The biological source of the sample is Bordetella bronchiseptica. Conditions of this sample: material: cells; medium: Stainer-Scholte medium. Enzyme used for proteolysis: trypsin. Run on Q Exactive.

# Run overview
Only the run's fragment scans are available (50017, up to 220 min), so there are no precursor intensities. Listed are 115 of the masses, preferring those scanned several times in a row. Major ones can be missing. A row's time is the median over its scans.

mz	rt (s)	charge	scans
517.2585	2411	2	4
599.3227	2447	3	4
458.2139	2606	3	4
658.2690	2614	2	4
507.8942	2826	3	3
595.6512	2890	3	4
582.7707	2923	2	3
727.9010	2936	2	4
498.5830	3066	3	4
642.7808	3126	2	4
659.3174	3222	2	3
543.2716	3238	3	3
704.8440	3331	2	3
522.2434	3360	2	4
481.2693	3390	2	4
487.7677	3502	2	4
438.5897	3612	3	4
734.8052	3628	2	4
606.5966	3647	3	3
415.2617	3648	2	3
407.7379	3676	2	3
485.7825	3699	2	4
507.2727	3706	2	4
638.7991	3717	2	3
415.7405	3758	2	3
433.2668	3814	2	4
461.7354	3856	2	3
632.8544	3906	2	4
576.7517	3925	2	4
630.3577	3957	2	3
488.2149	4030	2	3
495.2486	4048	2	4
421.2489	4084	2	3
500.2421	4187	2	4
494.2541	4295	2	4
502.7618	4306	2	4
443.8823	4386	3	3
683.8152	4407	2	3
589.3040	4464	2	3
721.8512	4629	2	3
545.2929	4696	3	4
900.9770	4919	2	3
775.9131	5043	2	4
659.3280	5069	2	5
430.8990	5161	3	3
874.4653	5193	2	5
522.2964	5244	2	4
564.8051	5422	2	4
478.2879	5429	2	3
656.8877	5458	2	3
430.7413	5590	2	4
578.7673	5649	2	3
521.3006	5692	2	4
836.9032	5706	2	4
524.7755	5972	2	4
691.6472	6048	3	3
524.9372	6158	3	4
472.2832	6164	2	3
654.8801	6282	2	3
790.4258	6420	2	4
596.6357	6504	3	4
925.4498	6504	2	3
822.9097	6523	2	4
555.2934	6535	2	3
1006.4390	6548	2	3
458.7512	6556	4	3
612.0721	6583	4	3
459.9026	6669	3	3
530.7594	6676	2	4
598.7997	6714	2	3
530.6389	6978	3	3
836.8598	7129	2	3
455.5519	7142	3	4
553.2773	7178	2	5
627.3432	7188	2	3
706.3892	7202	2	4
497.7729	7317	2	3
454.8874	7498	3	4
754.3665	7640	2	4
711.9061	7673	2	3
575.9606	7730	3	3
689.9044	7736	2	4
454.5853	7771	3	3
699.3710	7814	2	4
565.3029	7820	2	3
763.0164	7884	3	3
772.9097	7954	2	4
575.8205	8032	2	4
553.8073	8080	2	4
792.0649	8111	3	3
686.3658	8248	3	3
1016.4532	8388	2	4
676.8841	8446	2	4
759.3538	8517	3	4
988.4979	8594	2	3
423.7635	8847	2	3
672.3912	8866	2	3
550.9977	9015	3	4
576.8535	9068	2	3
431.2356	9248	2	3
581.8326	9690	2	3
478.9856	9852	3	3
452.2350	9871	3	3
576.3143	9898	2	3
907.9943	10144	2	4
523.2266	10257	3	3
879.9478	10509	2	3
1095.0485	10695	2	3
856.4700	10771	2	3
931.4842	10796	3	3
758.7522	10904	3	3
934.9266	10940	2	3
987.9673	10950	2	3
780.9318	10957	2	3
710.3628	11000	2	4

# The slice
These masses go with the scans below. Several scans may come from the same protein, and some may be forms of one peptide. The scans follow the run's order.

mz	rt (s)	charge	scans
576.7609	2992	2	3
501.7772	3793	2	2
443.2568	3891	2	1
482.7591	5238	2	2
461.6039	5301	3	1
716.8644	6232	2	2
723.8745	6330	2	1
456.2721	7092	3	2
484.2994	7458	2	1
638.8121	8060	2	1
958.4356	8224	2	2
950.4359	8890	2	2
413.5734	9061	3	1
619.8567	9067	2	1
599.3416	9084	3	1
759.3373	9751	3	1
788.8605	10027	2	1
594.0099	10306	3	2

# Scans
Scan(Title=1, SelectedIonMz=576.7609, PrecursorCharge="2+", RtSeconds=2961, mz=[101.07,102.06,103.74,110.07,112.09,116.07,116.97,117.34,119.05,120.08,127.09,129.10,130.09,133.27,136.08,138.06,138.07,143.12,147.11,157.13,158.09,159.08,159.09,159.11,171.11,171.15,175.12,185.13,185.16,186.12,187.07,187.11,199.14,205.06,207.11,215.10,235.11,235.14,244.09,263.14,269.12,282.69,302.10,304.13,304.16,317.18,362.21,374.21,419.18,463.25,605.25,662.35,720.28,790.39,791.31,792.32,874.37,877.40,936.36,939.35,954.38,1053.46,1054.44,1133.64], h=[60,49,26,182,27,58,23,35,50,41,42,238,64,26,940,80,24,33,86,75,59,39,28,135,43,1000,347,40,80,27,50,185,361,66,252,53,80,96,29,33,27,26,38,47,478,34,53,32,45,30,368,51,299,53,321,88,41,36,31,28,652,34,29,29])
Labelled peaks: 171.15 = a(2), 136.08 = Y immonium, 954.38 = y(8), 304.16 = y(2), 605.25 = y(5), 199.14 = b(2), 175.12 = y(1), 791.31 = y(7), 720.28 = y(6), 207.11 = internal YA-CO, 235.14 = internal VY-CO, 235.11 = internal YA, 158.09 = y(1)-NH3, 362.21 = b(3), 187.07 = internal AD, 102.06 = E immonium, 419.18 = y(3), 159.08 = internal AD-CO, 302.10 = internal DGE, 1053.46 = y(9), 263.14 = internal VY, 936.36 = y(8)-H2O, 244.09 = internal ADG, 112.09 = R-NH3 immonium
Leading candidate: VVYADGEDER
Assignment confidence: 99%
Protein: NADP-dependent malic enzyme (maeB, A0A0H3LYV8)

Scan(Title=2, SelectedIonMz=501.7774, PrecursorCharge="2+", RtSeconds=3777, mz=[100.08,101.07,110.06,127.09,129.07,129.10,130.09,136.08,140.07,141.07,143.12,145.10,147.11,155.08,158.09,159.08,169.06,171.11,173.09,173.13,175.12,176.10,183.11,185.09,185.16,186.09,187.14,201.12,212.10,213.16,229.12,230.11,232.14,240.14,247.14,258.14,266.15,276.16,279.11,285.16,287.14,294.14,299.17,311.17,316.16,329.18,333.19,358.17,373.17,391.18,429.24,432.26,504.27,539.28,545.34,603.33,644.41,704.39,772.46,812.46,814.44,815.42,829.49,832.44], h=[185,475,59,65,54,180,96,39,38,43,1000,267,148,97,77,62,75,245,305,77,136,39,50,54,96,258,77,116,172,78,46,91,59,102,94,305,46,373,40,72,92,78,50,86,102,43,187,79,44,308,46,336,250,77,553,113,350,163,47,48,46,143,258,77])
Labelled peaks: 143.12 = a(2), 101.07 = Q immonium, 276.16 = y(2), 391.18 = y(3), 258.14 = y(2)-H2O, 504.27 = y(4), 171.11 = b(2), 129.10 = y(1)-H2O, 704.39 = y(6), 147.11 = y(1), 815.42 = y(7)-NH3, 603.33 = y(5), 130.09 = y(1)-NH3, 311.17 = internal VQT-H2O, 832.44 = y(7), 299.17 = b(3), 429.24 = internal TVID, 814.44 = y(7)-H2O, 373.17 = y(3)-H2O, 329.18 = internal VQT
Leading candidate: AVQTVIDEK
Assignment confidence: 99%
Protein: NADP-dependent malic enzyme (maeB, A0A0H3LYV8)
Further peaks fit a co-eluting peptide: ATGQVLVTGR [z=2] - 173.09 = b(2), 175.12 = y(1), 230.11 = b(3), 232.14 = y(2), 333.19 = y(3), 358.17 = b(4), 432.26 = y(4), 545.34 = y(5), 644.41 = y(6), 772.46 = y(7), 829.49 = y(8)

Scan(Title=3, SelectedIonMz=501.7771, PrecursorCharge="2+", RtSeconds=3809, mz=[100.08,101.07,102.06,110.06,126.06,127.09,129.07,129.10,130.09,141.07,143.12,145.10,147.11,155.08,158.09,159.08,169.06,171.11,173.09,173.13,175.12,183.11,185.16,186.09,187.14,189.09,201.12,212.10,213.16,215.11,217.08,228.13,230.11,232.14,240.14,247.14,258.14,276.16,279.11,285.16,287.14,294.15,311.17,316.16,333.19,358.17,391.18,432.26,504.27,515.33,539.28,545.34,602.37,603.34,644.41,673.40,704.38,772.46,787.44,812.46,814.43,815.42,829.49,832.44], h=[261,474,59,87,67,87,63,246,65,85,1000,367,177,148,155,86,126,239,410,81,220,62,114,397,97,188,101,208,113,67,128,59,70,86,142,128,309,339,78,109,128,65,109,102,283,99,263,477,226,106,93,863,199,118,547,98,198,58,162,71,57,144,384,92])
Same precursor as scan 2. The peaks in common include scan 2's b(2), y(1), y(2), y(3), y(4), y(5), y(6) and y(7).
Labelled peaks: 143.12 = a(2), 101.07 = Q immonium, 276.16 = y(2), 258.14 = y(2)-H2O, 391.18 = y(3), 129.10 = y(1)-H2O, 171.11 = b(2), 504.27 = y(4), 704.38 = y(6), 147.11 = y(1), 815.42 = y(7)-NH3, 603.34 = y(5), 832.44 = y(7), 130.09 = y(1)-NH3, 102.06 = E immonium, 814.43 = y(7)-H2O
Leading candidate: AVQTVIDEK
Assignment confidence: 99%
Protein: NADP-dependent malic enzyme (maeB, A0A0H3LYV8)
Further peaks fit a co-eluting peptide: ATGQVLVTGR [z=2] - 173.09 = b(2), 175.12 = y(1), 230.11 = b(3), 232.14 = y(2), 333.19 = y(3), 358.17 = b(4), 432.26 = y(4), 545.34 = y(5), 644.41 = y(6), 772.46 = y(7), 829.49 = y(8)

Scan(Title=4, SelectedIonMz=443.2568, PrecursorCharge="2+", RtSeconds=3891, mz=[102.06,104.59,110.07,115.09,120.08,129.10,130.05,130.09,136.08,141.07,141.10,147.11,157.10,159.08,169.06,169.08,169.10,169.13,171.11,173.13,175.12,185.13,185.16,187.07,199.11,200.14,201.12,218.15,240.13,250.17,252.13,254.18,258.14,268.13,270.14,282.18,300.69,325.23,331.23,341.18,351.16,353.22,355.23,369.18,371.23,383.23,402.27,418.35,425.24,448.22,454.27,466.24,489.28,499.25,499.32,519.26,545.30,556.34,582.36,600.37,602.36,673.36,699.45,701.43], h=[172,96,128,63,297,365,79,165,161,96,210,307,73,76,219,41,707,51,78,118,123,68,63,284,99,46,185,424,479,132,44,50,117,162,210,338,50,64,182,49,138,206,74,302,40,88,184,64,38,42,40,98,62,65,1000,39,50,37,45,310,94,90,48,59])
Labelled peaks: 499.32 = y(5), 169.10 = internal PA, 218.15 = y(2), 129.10 = y(1)-H2O, 282.18 = internal PAI, 600.37 = y(6), 147.11 = y(1), 369.18 = b(4)-H2O, 187.07 = b(2), 169.06 = b(2)-H2O, 270.14 = internal TPA, 141.10 = internal PA-CO, 353.22 = internal PAIA, 201.12 = y(2)-NH3, 402.27 = y(4), 331.23 = y(3), 102.06 = a(1), 130.09 = y(1)-NH3, 268.13 = b(3)-H2O, 250.17 = y(5)++, 258.14 = a(3), 199.11 = internal TP, 383.23 = internal TPAI, 171.11 = internal TP-CO, 159.08 = a(2), 157.10 = internal GV, 185.13 = internal AI, 300.69 = y(6)++, 699.45 = y(7), 200.14 = y(2)-H2O, 582.36 = y(6)-H2O, 252.13 = internal TPA-H2O
Leading candidate: EGVTPAIAK
Assignment confidence: 99%
Protein: NADP-dependent malic enzyme (maeB, A0A0H3LYV8)

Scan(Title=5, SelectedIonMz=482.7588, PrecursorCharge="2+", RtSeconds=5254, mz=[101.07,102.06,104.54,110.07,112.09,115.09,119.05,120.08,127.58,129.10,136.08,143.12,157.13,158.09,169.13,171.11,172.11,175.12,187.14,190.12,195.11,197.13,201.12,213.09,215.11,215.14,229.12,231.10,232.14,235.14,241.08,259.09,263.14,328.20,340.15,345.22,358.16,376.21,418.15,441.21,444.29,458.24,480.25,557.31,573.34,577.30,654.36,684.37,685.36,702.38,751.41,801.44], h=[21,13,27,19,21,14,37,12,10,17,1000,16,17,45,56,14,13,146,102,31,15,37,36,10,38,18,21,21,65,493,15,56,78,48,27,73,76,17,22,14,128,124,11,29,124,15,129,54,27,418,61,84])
Labelled peaks: 136.08 = Y immonium, 235.14 = a(2), 702.38 = y(6), 175.12 = y(1), 444.29 = y(4), 573.34 = y(5), 801.44 = y(7), 263.14 = b(2), 358.16 = internal VEE, 345.22 = y(3), 232.14 = y(2), 259.09 = internal EE, 684.37 = y(6)-H2O, 328.20 = y(3)-NH3, 158.09 = y(1)-NH3, 215.11 = y(2)-NH3, 201.12 = internal VE-CO, 340.15 = internal VEE-H2O, 685.36 = y(6)-NH3, 112.09 = R-NH3 immonium, 229.12 = internal VE, 231.10 = internal EE-CO, 143.12 = internal IG-CO, 241.08 = internal EE-H2O, 171.11 = internal IG, 102.06 = E immonium
Leading candidate: YVEEVIGR
Assignment confidence: 99%
Protein: NADP-dependent malic enzyme (maeB, A0A0H3LYV8)

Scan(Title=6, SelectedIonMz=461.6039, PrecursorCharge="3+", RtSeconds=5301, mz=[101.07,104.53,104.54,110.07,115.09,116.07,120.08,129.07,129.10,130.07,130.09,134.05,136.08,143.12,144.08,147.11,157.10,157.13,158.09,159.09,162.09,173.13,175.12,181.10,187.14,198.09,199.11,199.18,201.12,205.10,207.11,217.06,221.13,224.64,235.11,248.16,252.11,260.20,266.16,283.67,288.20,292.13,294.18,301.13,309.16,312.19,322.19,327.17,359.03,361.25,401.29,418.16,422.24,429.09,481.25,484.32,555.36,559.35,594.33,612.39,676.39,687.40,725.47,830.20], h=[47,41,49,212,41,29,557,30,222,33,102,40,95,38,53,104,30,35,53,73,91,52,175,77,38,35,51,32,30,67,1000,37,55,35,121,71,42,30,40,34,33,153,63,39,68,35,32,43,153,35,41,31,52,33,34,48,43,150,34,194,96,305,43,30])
Labelled peaks: 110.07 = H immonium, 612.39 = y(6)-CH4SO, 175.12 = y(1), 676.39 = y(6), 158.09 = y(1)-NH3, 484.32 = y(4)-CH4SO, 725.47 = y(7)-CH4SO, 555.36 = y(5)-CH4SO, 401.29 = y(3), 266.16 = y(4)-NH3++, 481.25 = b(4), 594.33 = b(5), 288.20 = y(2)
Leading candidate: KHNTLIGAM[+15.9949]LLR
Assignment confidence: 90%
Protein: NADP-dependent malic enzyme (maeB, A0A0H3LYV8)

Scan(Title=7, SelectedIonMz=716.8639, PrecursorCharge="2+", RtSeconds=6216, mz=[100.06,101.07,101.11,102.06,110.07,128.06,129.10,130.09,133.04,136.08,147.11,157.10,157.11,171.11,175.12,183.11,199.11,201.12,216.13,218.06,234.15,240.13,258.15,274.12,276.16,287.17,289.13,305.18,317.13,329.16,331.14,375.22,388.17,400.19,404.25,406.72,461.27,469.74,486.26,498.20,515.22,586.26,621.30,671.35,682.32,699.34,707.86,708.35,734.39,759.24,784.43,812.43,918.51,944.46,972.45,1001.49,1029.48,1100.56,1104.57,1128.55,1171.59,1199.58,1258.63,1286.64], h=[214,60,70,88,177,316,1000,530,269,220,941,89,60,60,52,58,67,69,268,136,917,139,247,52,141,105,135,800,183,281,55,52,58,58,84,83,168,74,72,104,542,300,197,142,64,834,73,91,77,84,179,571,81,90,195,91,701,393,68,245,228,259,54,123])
Labelled peaks: 129.10 = y(1)-H2O, 147.11 = y(1), 234.15 = y(2), 699.34 = b(7), 305.18 = y(3), 1029.48 = b(10), 812.43 = b(8), 515.22 = b(5), 130.09 = y(1)-NH3, 1100.56 = a(11), 586.26 = b(6), 329.16 = b(3), 133.04 = C(cam) immonium, 216.13 = y(2)-H2O, 1199.58 = b(12), 258.15 = internal VAS, 1128.55 = b(11), 1171.59 = a(12), 621.30 = y(6), 972.45 = b(9), 317.13 = internal C[+57.0215]GV, 784.43 = a(8), 461.27 = y(5), 671.35 = a(7), 240.13 = internal VAS-H2O, 218.06 = internal C[+57.0215]G, 287.17 = y(3)-H2O, 498.20 = b(5)-NH3, 708.35 = prec-NH3++, 1001.49 = a(10), 944.46 = a(9), 157.10 = internal GV, 404.25 = y(4), 406.72 = b(8)++, 918.51 = y(9), 734.39 = y(7), 707.86 = prec-H2O++, 101.11 = K immonium, 1104.57 = y(11), 682.32 = b(7)-NH3, 171.11 = internal VA, 400.19 = b(4), 388.17 = internal C[+57.0215]GVA, 331.14 = internal LC[+57.0215]G, 274.12 = internal LC[+57.0215]
Leading candidate: RGDADALLC[+57.0215]GVASK
Assignment confidence: 99%
Protein: NADP-dependent malic enzyme (maeB, A0A0H3LYV8)

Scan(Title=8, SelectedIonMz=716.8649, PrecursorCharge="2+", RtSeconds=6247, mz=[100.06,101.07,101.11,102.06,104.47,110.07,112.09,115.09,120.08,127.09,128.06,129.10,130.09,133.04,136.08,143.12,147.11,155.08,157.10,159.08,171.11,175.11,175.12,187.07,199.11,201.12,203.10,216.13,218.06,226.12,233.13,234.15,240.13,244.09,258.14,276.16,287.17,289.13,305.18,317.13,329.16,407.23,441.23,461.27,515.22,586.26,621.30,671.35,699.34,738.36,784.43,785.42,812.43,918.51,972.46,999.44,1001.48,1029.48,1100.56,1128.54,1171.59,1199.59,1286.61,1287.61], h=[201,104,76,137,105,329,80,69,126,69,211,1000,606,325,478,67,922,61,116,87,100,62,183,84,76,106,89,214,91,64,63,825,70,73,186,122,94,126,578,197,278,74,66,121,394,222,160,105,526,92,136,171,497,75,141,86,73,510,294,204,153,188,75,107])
The same precursor as scan 7. Recurring here: that scan's b(11), b(12), y(1), y(2), y(3), y(5), y(6) and y(9).
Labelled peaks: 129.10 = y(1)-H2O, 147.11 = y(1), 234.15 = y(2), 130.09 = y(1)-NH3, 305.18 = y(3), 699.34 = b(7), 1029.48 = b(10), 812.43 = b(8), 515.22 = b(5), 133.04 = C(cam) immonium, 1100.56 = a(11), 329.16 = b(3), 586.26 = b(6), 216.13 = y(2)-H2O, 1128.54 = b(11), 317.13 = internal C[+57.0215]GV, 1199.59 = b(12), 258.14 = internal VAS, 621.30 = y(6), 1171.59 = a(12), 972.46 = b(9), 784.43 = a(8), 461.27 = y(5), 157.10 = internal GV, 1287.61 = b(13) isotope, 671.35 = a(7), 171.11 = internal VA, 287.17 = y(3)-H2O, 218.06 = internal C[+57.0215]G, 159.08 = internal AS, 187.07 = internal DA, 112.09 = R-NH3 immonium, 101.11 = K immonium, 1286.61 = b(13), 918.51 = y(9), 1001.48 = a(10), 244.09 = internal GDA, 240.13 = internal VAS-H2O, 143.12 = internal VA-CO
Leading candidate: RGDADALLC[+57.0215]GVASK
Assignment confidence: 99%
Protein: NADP-dependent malic enzyme (maeB, A0A0H3LYV8)

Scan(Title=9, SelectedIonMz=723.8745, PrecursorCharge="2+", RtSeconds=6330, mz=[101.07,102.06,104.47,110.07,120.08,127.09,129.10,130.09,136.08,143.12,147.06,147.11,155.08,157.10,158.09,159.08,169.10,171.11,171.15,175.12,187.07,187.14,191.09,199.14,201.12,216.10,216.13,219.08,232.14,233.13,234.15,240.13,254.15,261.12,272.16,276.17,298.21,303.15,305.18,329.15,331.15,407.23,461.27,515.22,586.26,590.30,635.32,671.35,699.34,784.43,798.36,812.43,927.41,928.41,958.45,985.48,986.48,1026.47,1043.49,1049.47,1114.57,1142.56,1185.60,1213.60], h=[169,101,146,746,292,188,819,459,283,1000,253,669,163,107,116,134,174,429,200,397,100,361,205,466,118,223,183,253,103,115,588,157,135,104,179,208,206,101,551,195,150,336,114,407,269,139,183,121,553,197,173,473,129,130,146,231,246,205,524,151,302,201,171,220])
Against scan 8, this peptide measures about 14.02 Da heavier. Recurring here: scan 8's b(5), b(6), b(7), b(8), y(1), y(2), y(3) and y(5). Moved by the same mass: scan 8's b(9) to 986.48, b(10) to 1043.49, b(11) to 1142.56, b(12) to 1213.60, y(6) to 635.32.
Labelled peaks: 129.10 = y(1)-H2O, 147.11 = y(1), 234.15 = y(2), 699.34 = b(7), 305.18 = y(3), 1043.49 = b(10), 812.43 = b(8), 130.09 = y(1)-NH3, 515.22 = b(5), 1114.57 = a(11), 586.26 = b(6), 986.48 = b(9), 1213.60 = b(12), 298.21 = internal ALL, 1026.47 = b(10)-NH3, 1142.56 = b(11), 784.43 = a(8), 329.15 = b(3), 216.13 = y(2)-H2O, 635.32 = y(6), 1185.60 = a(12), 331.15 = internal C[+71.0371]GV, 671.35 = a(7), 461.27 = y(5)
Leading candidate: RGDADALLC[+71.0371]GVASK
Assignment confidence: 90%
Protein: NADP-dependent malic enzyme (maeB, A0A0H3LYV8)

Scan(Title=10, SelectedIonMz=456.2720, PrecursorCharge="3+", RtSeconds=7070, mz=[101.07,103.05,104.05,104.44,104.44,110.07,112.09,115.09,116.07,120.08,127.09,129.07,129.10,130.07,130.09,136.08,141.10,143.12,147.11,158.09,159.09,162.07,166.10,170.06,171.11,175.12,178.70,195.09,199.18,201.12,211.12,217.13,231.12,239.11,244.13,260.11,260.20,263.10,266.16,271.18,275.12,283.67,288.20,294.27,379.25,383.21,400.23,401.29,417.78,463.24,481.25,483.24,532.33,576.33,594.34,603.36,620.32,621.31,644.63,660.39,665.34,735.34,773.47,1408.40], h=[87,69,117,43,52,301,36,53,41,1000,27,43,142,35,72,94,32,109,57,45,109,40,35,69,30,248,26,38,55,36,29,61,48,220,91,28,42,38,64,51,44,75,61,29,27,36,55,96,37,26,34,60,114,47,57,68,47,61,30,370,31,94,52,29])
Relative to scan 6, the neutral mass is about 16.00 Da lighter. Recurring here: scan 6's b(4), b(5), y(1), y(2) and y(3). Shifted by that mass: scan 6's y(6) to 660.39.
Labelled peaks: 660.39 = y(6), 110.07 = H immonium, 175.12 = y(1), 104.05 = M immonium, 532.33 = y(4), 401.29 = y(3), 603.36 = y(5), 266.16 = b(2), 288.20 = y(2), 594.34 = b(5), 773.47 = y(7), 271.18 = y(2)-NH3, 576.33 = b(5)-H2O, 158.09 = y(1)-NH3, 112.09 = R-NH3 immonium, 481.25 = b(4), 260.11 = internal GAM, 463.24 = b(4)-H2O
Leading candidate: KHNTLIGAMLLR
Assignment confidence: 99%
Protein: NADP-dependent malic enzyme (maeB, A0A0H3LYV8)

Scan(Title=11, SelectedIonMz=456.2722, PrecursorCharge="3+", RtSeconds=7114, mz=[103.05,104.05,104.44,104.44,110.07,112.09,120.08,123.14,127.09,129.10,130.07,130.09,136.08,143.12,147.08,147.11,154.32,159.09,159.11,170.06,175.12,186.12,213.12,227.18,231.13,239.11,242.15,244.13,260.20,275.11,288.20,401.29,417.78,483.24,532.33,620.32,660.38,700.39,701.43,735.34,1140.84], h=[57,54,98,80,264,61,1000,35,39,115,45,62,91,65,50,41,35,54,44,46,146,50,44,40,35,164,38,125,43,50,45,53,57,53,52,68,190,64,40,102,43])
Same precursor as scan 10. Shared peaks include that scan's y(1), y(2), y(3), y(4) and y(6).
Labelled peaks: 110.07 = H immonium, 660.38 = y(6), 175.12 = y(1), 112.09 = R-NH3 immonium, 104.05 = M immonium, 401.29 = y(3), 532.33 = y(4), 288.20 = y(2), 242.15 = internal IGA
Leading candidate: KHNTLIGAMLLR
Assignment confidence: 90%
Protein: NADP-dependent malic enzyme (maeB, A0A0H3LYV8)

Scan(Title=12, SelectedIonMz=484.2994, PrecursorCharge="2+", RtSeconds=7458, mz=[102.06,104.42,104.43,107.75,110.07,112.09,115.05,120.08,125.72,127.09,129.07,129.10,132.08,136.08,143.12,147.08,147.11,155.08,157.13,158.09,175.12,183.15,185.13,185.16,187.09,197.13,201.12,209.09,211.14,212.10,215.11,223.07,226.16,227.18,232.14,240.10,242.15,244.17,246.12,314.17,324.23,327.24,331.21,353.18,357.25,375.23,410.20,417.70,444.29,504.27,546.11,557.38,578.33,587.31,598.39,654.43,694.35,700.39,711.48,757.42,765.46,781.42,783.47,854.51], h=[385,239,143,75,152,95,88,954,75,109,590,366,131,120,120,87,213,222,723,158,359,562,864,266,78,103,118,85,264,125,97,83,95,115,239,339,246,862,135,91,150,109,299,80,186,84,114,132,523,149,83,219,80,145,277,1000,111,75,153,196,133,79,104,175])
Labelled peaks: 654.43 = y(6), 185.13 = b(2), 157.13 = a(2), 444.29 = y(4), 102.06 = E immonium, 175.12 = y(1), 331.21 = y(3), 232.14 = y(2), 557.38 = y(5), 854.51 = y(8), 158.09 = y(1)-NH3, 324.23 = internal PIL, 765.46 = y(7)-H2O, 783.47 = y(7), 215.11 = y(2)-NH3, 112.09 = R-NH3 immonium, 314.17 = b(3)
Leading candidate: LAEPILVGR
Assignment confidence: 99%
Protein: NADP-dependent malic enzyme (maeB, A0A0H3LYV8)

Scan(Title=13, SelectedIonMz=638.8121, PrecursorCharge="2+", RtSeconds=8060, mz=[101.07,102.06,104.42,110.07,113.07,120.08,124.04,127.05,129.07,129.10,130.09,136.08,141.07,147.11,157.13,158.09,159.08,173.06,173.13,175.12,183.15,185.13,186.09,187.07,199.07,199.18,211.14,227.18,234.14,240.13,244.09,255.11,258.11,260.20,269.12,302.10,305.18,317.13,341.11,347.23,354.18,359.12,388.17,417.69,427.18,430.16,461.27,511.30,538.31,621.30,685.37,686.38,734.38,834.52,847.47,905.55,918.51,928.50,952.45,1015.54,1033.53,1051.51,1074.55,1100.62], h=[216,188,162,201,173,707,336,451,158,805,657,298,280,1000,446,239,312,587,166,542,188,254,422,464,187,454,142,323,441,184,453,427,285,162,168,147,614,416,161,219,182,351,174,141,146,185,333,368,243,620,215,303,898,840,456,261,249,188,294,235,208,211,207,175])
Relative to scan 7, the neutral mass is about 156.10 Da lighter. The peaks in common include scan 7's y(1), y(2), y(3), y(5), y(6), y(7) and y(9). Shifted by that mass: that scan's b(3) to 173.06 (b(2) here), b(4) to 244.09 (b(3) here), b(5) to 359.12 (b(4) here), b(6) to 430.16 (b(5) here).
Labelled peaks: 147.11 = y(1), 734.38 = y(7), 129.10 = y(1)-H2O, 130.09 = y(1)-NH3, 621.30 = y(6), 305.18 = y(3), 173.06 = b(2), 847.47 = y(8), 244.09 = b(3), 234.14 = y(2), 317.13 = internal C[+57.0215]GV, 359.12 = b(4), 461.27 = y(5), 258.11 = internal ADA, 918.51 = y(9), 1033.53 = y(10), 430.16 = b(5), 388.17 = internal C[+57.0215]GVA, 341.11 = b(4)-H2O, 302.10 = internal DAD
Leading candidate: GDADALLC[+57.0215]GVASK
Assignment confidence: 99%
Protein: NADP-dependent malic enzyme (maeB, A0A0H3LYV8)

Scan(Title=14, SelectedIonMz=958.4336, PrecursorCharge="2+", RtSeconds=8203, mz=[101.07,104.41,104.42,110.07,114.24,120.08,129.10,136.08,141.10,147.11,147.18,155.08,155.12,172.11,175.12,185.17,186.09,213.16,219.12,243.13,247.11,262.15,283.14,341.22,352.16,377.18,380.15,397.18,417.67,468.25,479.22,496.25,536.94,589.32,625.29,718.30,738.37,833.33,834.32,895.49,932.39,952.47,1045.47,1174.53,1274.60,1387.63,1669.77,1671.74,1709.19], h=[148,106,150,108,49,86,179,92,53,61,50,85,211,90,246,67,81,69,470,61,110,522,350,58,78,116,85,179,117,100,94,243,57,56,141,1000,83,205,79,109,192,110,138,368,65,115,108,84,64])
Labelled peaks: 718.30 = y(6), 262.15 = y(2), 219.12 = a(2), 1174.53 = y(10), 283.14 = internal PGQ, 175.12 = y(1), 496.25 = internal PGQNV, 833.33 = y(7), 932.39 = y(8), 397.18 = internal PGQN, 101.07 = Q immonium, 625.29 = internal PGQNVE, 1045.47 = y(9), 377.18 = y(3), 1387.63 = y(12), 247.11 = b(2), 1669.77 = y(15), 155.08 = internal PG, 186.09 = internal GQ, 213.16 = internal IV, 185.17 = internal IV-CO, 243.13 = internal EI
Leading candidate: M[+15.9949]VPGQNVEIVDPEDDSR
Assignment confidence: 99%
Protein: NADP-dependent malic enzyme (maeB, A0A0H3LYV8)

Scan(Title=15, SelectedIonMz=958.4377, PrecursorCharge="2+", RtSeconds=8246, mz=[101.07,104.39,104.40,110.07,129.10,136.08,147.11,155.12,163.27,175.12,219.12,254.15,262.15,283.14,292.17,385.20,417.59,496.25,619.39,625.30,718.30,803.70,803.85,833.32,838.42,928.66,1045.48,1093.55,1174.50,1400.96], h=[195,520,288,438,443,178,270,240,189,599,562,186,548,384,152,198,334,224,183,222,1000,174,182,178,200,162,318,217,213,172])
Same precursor as scan 14. The peaks in common include scan 14's y(1), y(2), y(6), y(7), y(9) and y(10).
Labelled peaks: 718.30 = y(6), 175.12 = y(1), 219.12 = a(2), 262.15 = y(2), 283.14 = internal PGQ, 1045.48 = y(9), 496.25 = internal PGQNV, 625.30 = internal PGQNVE, 1174.50 = y(10), 101.07 = Q immonium, 254.15 = internal VPG, 833.32 = y(7)
Leading candidate: M[+15.9949]VPGQNVEIVDPEDDSR
Assignment confidence: 90%
Protein: NADP-dependent malic enzyme (maeB, A0A0H3LYV8)

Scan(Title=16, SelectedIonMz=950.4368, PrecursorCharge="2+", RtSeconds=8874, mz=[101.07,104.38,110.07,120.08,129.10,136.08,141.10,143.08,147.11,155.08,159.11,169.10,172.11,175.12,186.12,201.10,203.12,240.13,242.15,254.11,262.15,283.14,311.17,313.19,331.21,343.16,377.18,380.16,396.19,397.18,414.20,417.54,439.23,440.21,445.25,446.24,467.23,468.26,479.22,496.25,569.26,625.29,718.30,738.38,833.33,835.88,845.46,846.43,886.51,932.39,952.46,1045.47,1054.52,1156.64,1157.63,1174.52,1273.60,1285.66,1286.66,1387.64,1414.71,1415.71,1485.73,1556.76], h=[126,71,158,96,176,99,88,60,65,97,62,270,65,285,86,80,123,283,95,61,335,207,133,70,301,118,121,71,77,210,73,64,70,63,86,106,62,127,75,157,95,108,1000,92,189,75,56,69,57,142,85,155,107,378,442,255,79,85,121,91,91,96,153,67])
Relative to scan 14, the neutral mass is about 15.99 Da lighter. Recurring here: that scan's y(2), y(3), y(6), y(7), y(8), y(9), y(10) and y(12).
Labelled peaks: 718.30 = y(6), 262.15 = y(2), 175.12 = y(1), 1174.52 = y(10), 397.18 = internal PGQN, 283.14 = internal PGQ, 833.33 = y(7), 496.25 = internal PGQNV, 1045.47 = y(9), 932.39 = y(8), 101.07 = Q immonium, 203.12 = a(2), 377.18 = y(3), 343.16 = internal NVE, 625.29 = internal PGQNVE, 1387.64 = y(12), 1273.60 = y(11)
Leading candidate: MVPGQNVEIVDPEDDSR
Assignment confidence: 99%
Protein: NADP-dependent malic enzyme (maeB, A0A0H3LYV8)

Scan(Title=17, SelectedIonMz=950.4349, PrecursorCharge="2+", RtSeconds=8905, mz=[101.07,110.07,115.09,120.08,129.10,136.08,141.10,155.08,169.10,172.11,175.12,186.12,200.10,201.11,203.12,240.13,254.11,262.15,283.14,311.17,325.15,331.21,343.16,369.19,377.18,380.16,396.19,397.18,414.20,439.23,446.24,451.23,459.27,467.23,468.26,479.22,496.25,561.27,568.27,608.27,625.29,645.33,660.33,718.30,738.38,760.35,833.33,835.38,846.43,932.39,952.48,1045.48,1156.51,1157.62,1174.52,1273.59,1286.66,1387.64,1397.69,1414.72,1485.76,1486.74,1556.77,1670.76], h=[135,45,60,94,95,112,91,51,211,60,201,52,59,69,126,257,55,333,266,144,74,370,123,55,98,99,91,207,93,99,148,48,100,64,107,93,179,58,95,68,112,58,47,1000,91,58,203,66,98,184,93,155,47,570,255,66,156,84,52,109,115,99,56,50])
The same precursor as scan 16. The peaks in common include scan 16's y(3), y(6), y(7), y(8), y(9), y(10), y(11) and y(12).
Labelled peaks: 718.30 = y(6), 262.15 = y(2), 283.14 = internal PGQ, 1174.52 = y(10), 397.18 = internal PGQN, 833.33 = y(7), 175.12 = y(1), 932.39 = y(8), 496.25 = internal PGQNV, 1045.48 = y(9), 101.07 = Q immonium, 203.12 = a(2), 343.16 = internal NVE, 625.29 = internal PGQNVE, 377.18 = y(3), 1387.64 = y(12), 325.15 = internal NVE-H2O, 835.38 = y(15)++, 1273.59 = y(11), 1156.51 = y(10)-H2O
Leading candidate: MVPGQNVEIVDPEDDSR
Assignment confidence: 90%
Protein: NADP-dependent malic enzyme (maeB, A0A0H3LYV8)

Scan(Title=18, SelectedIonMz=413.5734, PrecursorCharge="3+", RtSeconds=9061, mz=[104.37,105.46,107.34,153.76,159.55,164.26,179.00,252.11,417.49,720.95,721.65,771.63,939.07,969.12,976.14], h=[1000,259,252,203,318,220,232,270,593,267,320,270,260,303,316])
Labelled peaks: 252.11 = b(2)
Leading candidate: HNTLIGAMLLR
Assignment confidence: 60%
Protein: NADP-dependent malic enzyme (maeB, A0A0H3LYV8), if the peptide is right

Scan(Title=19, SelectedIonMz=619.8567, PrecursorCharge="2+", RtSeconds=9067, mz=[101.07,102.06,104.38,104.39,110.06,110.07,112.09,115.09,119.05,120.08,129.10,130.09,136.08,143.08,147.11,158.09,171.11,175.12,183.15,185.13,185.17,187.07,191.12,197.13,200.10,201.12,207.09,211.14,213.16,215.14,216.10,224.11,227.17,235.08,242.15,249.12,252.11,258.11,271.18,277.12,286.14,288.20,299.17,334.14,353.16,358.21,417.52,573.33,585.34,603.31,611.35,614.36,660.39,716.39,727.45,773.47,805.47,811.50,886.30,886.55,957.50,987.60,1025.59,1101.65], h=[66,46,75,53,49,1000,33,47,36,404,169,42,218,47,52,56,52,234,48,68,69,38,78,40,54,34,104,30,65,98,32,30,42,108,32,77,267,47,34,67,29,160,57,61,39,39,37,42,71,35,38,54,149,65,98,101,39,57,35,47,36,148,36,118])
Against scan 10, this peptide measures about 128.10 Da lighter. Shared peaks include scan 10's y(1), y(2), y(6) and y(7). Moved by the same mass: scan 10's b(4) to 353.16 (b(3) here).
Labelled peaks: 110.07 = H immonium, 252.11 = b(2), 175.12 = y(1), 288.20 = y(2), 660.39 = y(6), 987.60 = y(9), 1101.65 = y(10), 235.08 = b(2)-NH3, 773.47 = y(7), 215.14 = internal TL, 158.09 = y(1)-NH3, 171.11 = internal IG, 886.55 = y(8), 227.17 = internal LI, 197.13 = internal TL-H2O, 353.16 = b(3), 271.18 = y(2)-NH3, 112.09 = R-NH3 immonium, 216.10 = internal NT, 242.15 = internal IGA, 224.11 = a(2)
Leading candidate: HNTLIGAMLLR
Assignment confidence: 99%
Protein: NADP-dependent malic enzyme (maeB, A0A0H3LYV8)

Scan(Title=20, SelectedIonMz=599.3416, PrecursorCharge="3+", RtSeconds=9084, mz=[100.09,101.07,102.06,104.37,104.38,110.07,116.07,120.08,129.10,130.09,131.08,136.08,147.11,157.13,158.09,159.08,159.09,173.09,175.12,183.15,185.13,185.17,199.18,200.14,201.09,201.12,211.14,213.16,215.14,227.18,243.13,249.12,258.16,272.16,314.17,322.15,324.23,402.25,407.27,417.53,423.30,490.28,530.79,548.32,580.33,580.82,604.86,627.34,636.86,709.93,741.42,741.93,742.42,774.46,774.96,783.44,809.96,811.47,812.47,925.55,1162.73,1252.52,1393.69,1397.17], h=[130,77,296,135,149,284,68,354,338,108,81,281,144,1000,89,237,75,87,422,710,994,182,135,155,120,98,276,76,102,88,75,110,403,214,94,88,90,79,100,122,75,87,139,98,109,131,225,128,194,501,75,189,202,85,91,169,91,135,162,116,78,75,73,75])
Against scan 12, the neutral mass is about 828.42 Da heavier. The peaks in common include that scan's b(2), b(3) and y(1).
Labelled peaks: 157.13 = a(2), 185.13 = b(2), 709.93 = y(13)-CH4SO++, 175.12 = y(1), 258.16 = y(2)-CH4SO, 102.06 = E immonium, 604.86 = y(11)-CH4SO++, 742.42 = y(13)++ isotope, 636.86 = y(11)++, 741.93 = y(13)++, 783.44 = y(7)-CH4SO, 530.79 = y(9)++, 811.47 = b(15)++, 580.33 = y(10)++, 548.32 = y(10)-CH4SO++, 314.17 = b(3), 324.23 = internal PIL, 158.09 = y(1)-NH3, 322.15 = y(2), 423.30 = internal PILV
Leading candidate: LAEPILVGRPSVIEM[+15.9949]R
Assignment confidence: 90%
Protein: NADP-dependent malic enzyme (maeB, A0A0H3LYV8)

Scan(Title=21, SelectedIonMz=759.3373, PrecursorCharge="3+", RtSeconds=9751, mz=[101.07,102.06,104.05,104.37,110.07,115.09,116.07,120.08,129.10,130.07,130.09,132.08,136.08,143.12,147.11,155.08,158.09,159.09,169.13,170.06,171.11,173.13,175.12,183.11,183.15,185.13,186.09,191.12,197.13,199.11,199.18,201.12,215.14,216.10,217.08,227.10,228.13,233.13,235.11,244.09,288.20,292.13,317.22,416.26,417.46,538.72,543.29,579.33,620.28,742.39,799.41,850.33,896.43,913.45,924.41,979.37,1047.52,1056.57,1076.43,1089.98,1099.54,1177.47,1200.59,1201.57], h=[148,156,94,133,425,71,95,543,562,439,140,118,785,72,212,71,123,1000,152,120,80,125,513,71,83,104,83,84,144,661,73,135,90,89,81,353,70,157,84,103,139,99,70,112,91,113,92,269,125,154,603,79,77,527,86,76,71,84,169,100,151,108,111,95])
Labelled peaks: 159.09 = W immonium, 136.08 = Y immonium, 199.11 = a(2), 799.41 = y(6), 120.08 = F immonium, 913.45 = y(7), 175.12 = y(1), 227.10 = b(2), 579.33 = y(4), 1076.43 = b(9), 102.06 = E immonium, 742.39 = y(5), 1099.54 = y(8), 101.07 = Q immonium, 288.20 = y(2), 158.09 = y(1)-NH3, 538.72 = b(9)++, 416.26 = y(3), 1200.59 = y(9), 1177.47 = b(10), 1089.98 = y(17)++, 292.13 = internal YQ, 217.08 = internal DT, 896.43 = y(7)-NH3
Leading candidate: PEDDSRFNDTWNGYYQLR
Assignment confidence: 99%
Protein: NADP-dependent malic enzyme (maeB, A0A0H3LYV8)

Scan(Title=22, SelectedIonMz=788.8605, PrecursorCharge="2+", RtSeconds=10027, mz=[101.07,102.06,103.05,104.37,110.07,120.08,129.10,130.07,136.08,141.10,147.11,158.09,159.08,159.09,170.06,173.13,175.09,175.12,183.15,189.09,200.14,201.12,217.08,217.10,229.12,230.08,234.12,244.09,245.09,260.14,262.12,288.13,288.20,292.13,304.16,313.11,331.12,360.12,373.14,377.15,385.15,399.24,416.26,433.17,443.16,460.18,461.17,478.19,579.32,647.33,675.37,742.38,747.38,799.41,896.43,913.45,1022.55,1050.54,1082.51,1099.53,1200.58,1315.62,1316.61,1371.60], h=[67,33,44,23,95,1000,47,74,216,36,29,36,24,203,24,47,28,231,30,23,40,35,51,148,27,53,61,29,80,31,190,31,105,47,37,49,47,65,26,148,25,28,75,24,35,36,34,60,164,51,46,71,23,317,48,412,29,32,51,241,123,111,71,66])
Against scan 21, this peptide measures about 699.28 Da lighter. Recurring here: that scan's y(2), y(3), y(4), y(5), y(6), y(7), y(8) and y(9). Shifted by that mass: that scan's b(9) to 377.15 (b(3) here), b(10) to 478.19 (b(4) here).
Labelled peaks: 120.08 = F immonium, 913.45 = y(7), 799.41 = y(6), 1099.53 = y(8), 175.12 = y(1), 136.08 = Y immonium, 159.09 = W immonium, 262.12 = b(2), 579.32 = y(4), 377.15 = b(3), 1200.58 = y(9), 288.20 = y(2), 245.09 = b(2)-NH3, 416.26 = y(3), 742.38 = y(5), 101.07 = Q immonium, 360.12 = b(3)-NH3, 234.12 = a(2), 478.19 = b(4), 230.08 = internal ND, 217.08 = internal DT, 1082.51 = y(8)-NH3, 313.11 = internal NDT-H2O, 896.43 = y(7)-NH3, 292.13 = internal YQ, 331.12 = internal NDT, 158.09 = y(1)-NH3, 460.18 = b(4)-H2O, 461.17 = b(4)-NH3, 288.13 = internal TW, 260.14 = internal TW-CO, 399.24 = y(3)-NH3, 189.09 = internal DT-CO
Leading candidate: FNDTWNGYYQLR
Assignment confidence: 99%
Protein: NADP-dependent malic enzyme (maeB, A0A0H3LYV8)

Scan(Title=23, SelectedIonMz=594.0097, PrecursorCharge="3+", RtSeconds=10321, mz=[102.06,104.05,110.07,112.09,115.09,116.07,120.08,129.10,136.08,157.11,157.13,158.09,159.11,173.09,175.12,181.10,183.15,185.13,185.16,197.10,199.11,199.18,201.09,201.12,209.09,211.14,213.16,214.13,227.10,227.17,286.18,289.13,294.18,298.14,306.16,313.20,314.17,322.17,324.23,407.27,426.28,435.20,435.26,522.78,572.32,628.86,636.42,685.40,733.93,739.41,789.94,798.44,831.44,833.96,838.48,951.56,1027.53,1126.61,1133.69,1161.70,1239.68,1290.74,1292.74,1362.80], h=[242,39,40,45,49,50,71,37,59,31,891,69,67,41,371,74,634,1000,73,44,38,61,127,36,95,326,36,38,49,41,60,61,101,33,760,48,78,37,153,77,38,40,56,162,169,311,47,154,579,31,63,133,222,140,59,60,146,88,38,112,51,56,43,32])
Compared with scan 20, the neutral mass is about 16.00 Da lighter. Recurring here: scan 20's b(2), b(3) and y(1). Moved by the same mass, divided by the ion's charge: that scan's y(2) to 306.16, y(9)++ to 522.78, y(10)++ to 572.32, y(11)++ to 628.86, y(13)++ to 733.93.
Labelled peaks: 185.13 = b(2), 157.13 = a(2), 306.16 = y(2), 183.15 = internal PI-CO, 733.93 = y(13)++, 175.12 = y(1), 211.14 = internal PI, 628.86 = y(11)++, 102.06 = E immonium, 831.44 = y(7), 572.32 = y(10)++, 522.78 = y(9)++, 685.40 = y(12)++, 324.23 = internal PIL, 1027.53 = y(9)-NH3, 833.96 = y(15)++, 798.44 = y(14)++, 201.09 = internal AE, 209.09 = internal EP-H2O, 1126.61 = y(10)-NH3, 314.17 = b(3), 185.16 = internal LV-CO, 158.09 = y(1)-NH3, 789.94 = y(14)-NH3++, 289.13 = y(2)-NH3, 199.18 = internal IL-CO, 286.18 = a(3), 1239.68 = y(11)-NH3, 227.10 = internal EP, 313.20 = internal VGR, 636.42 = internal PILVGR, 112.09 = R-NH3 immonium, 173.09 = internal AE-CO, 227.17 = internal IL, 435.20 = y(3), 104.05 = M immonium, 199.11 = internal EP-CO, 214.13 = internal GR, 426.28 = internal LVGR, 213.16 = internal LV, 298.14 = internal AEP, 157.11 = y(1)-H2O
Leading candidate: LAEPILVGRPSVIEMR
Assignment confidence: 99%
Protein: NADP-dependent malic enzyme (maeB, A0A0H3LYV8)

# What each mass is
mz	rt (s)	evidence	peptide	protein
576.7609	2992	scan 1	VVYADGEDER	maeB
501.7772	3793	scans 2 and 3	AVQTVIDEK	maeB
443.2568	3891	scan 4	EGVTPAIAK	maeB
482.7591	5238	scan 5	YVEEVIGR	maeB
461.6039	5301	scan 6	KHNTLIGAM[+15.9949]LLR	maeB
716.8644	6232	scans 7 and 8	RGDADALLC[+57.0215]GVASK	maeB
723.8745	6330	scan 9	RGDADALLC[+71.0371]GVASK	maeB
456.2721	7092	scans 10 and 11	KHNTLIGAMLLR	maeB
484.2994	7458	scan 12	LAEPILVGR	maeB
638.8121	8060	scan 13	GDADALLC[+57.0215]GVASK	maeB
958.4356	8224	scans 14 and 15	M[+15.9949]VPGQNVEIVDPEDDSR	maeB
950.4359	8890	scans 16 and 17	MVPGQNVEIVDPEDDSR	maeB
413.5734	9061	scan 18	HNTLIGAMLLR (uncertain)	maeB, if the peptide is right
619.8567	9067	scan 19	HNTLIGAMLLR	maeB
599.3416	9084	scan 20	LAEPILVGRPSVIEM[+15.9949]R	maeB
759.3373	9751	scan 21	PEDDSRFNDTWNGYYQLR	maeB
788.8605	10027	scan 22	FNDTWNGYYQLR	maeB
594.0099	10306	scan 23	LAEPILVGRPSVIEMR	maeB

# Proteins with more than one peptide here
- Scans 1, 2, 3, 4, 5, 6, 7, 8, 9, 10, 11, 12, 13, 14, 15, 16, 17, 19, 20, 21, 22 and 23: 13 peptides of NADP-dependent malic enzyme (maeB, A0A0H3LYV8). These scans cover residues 453-462, 466-490, 498-526, 529-537, 542-567 and 574-581 of its 768 residues. Scan 18 may belong here too.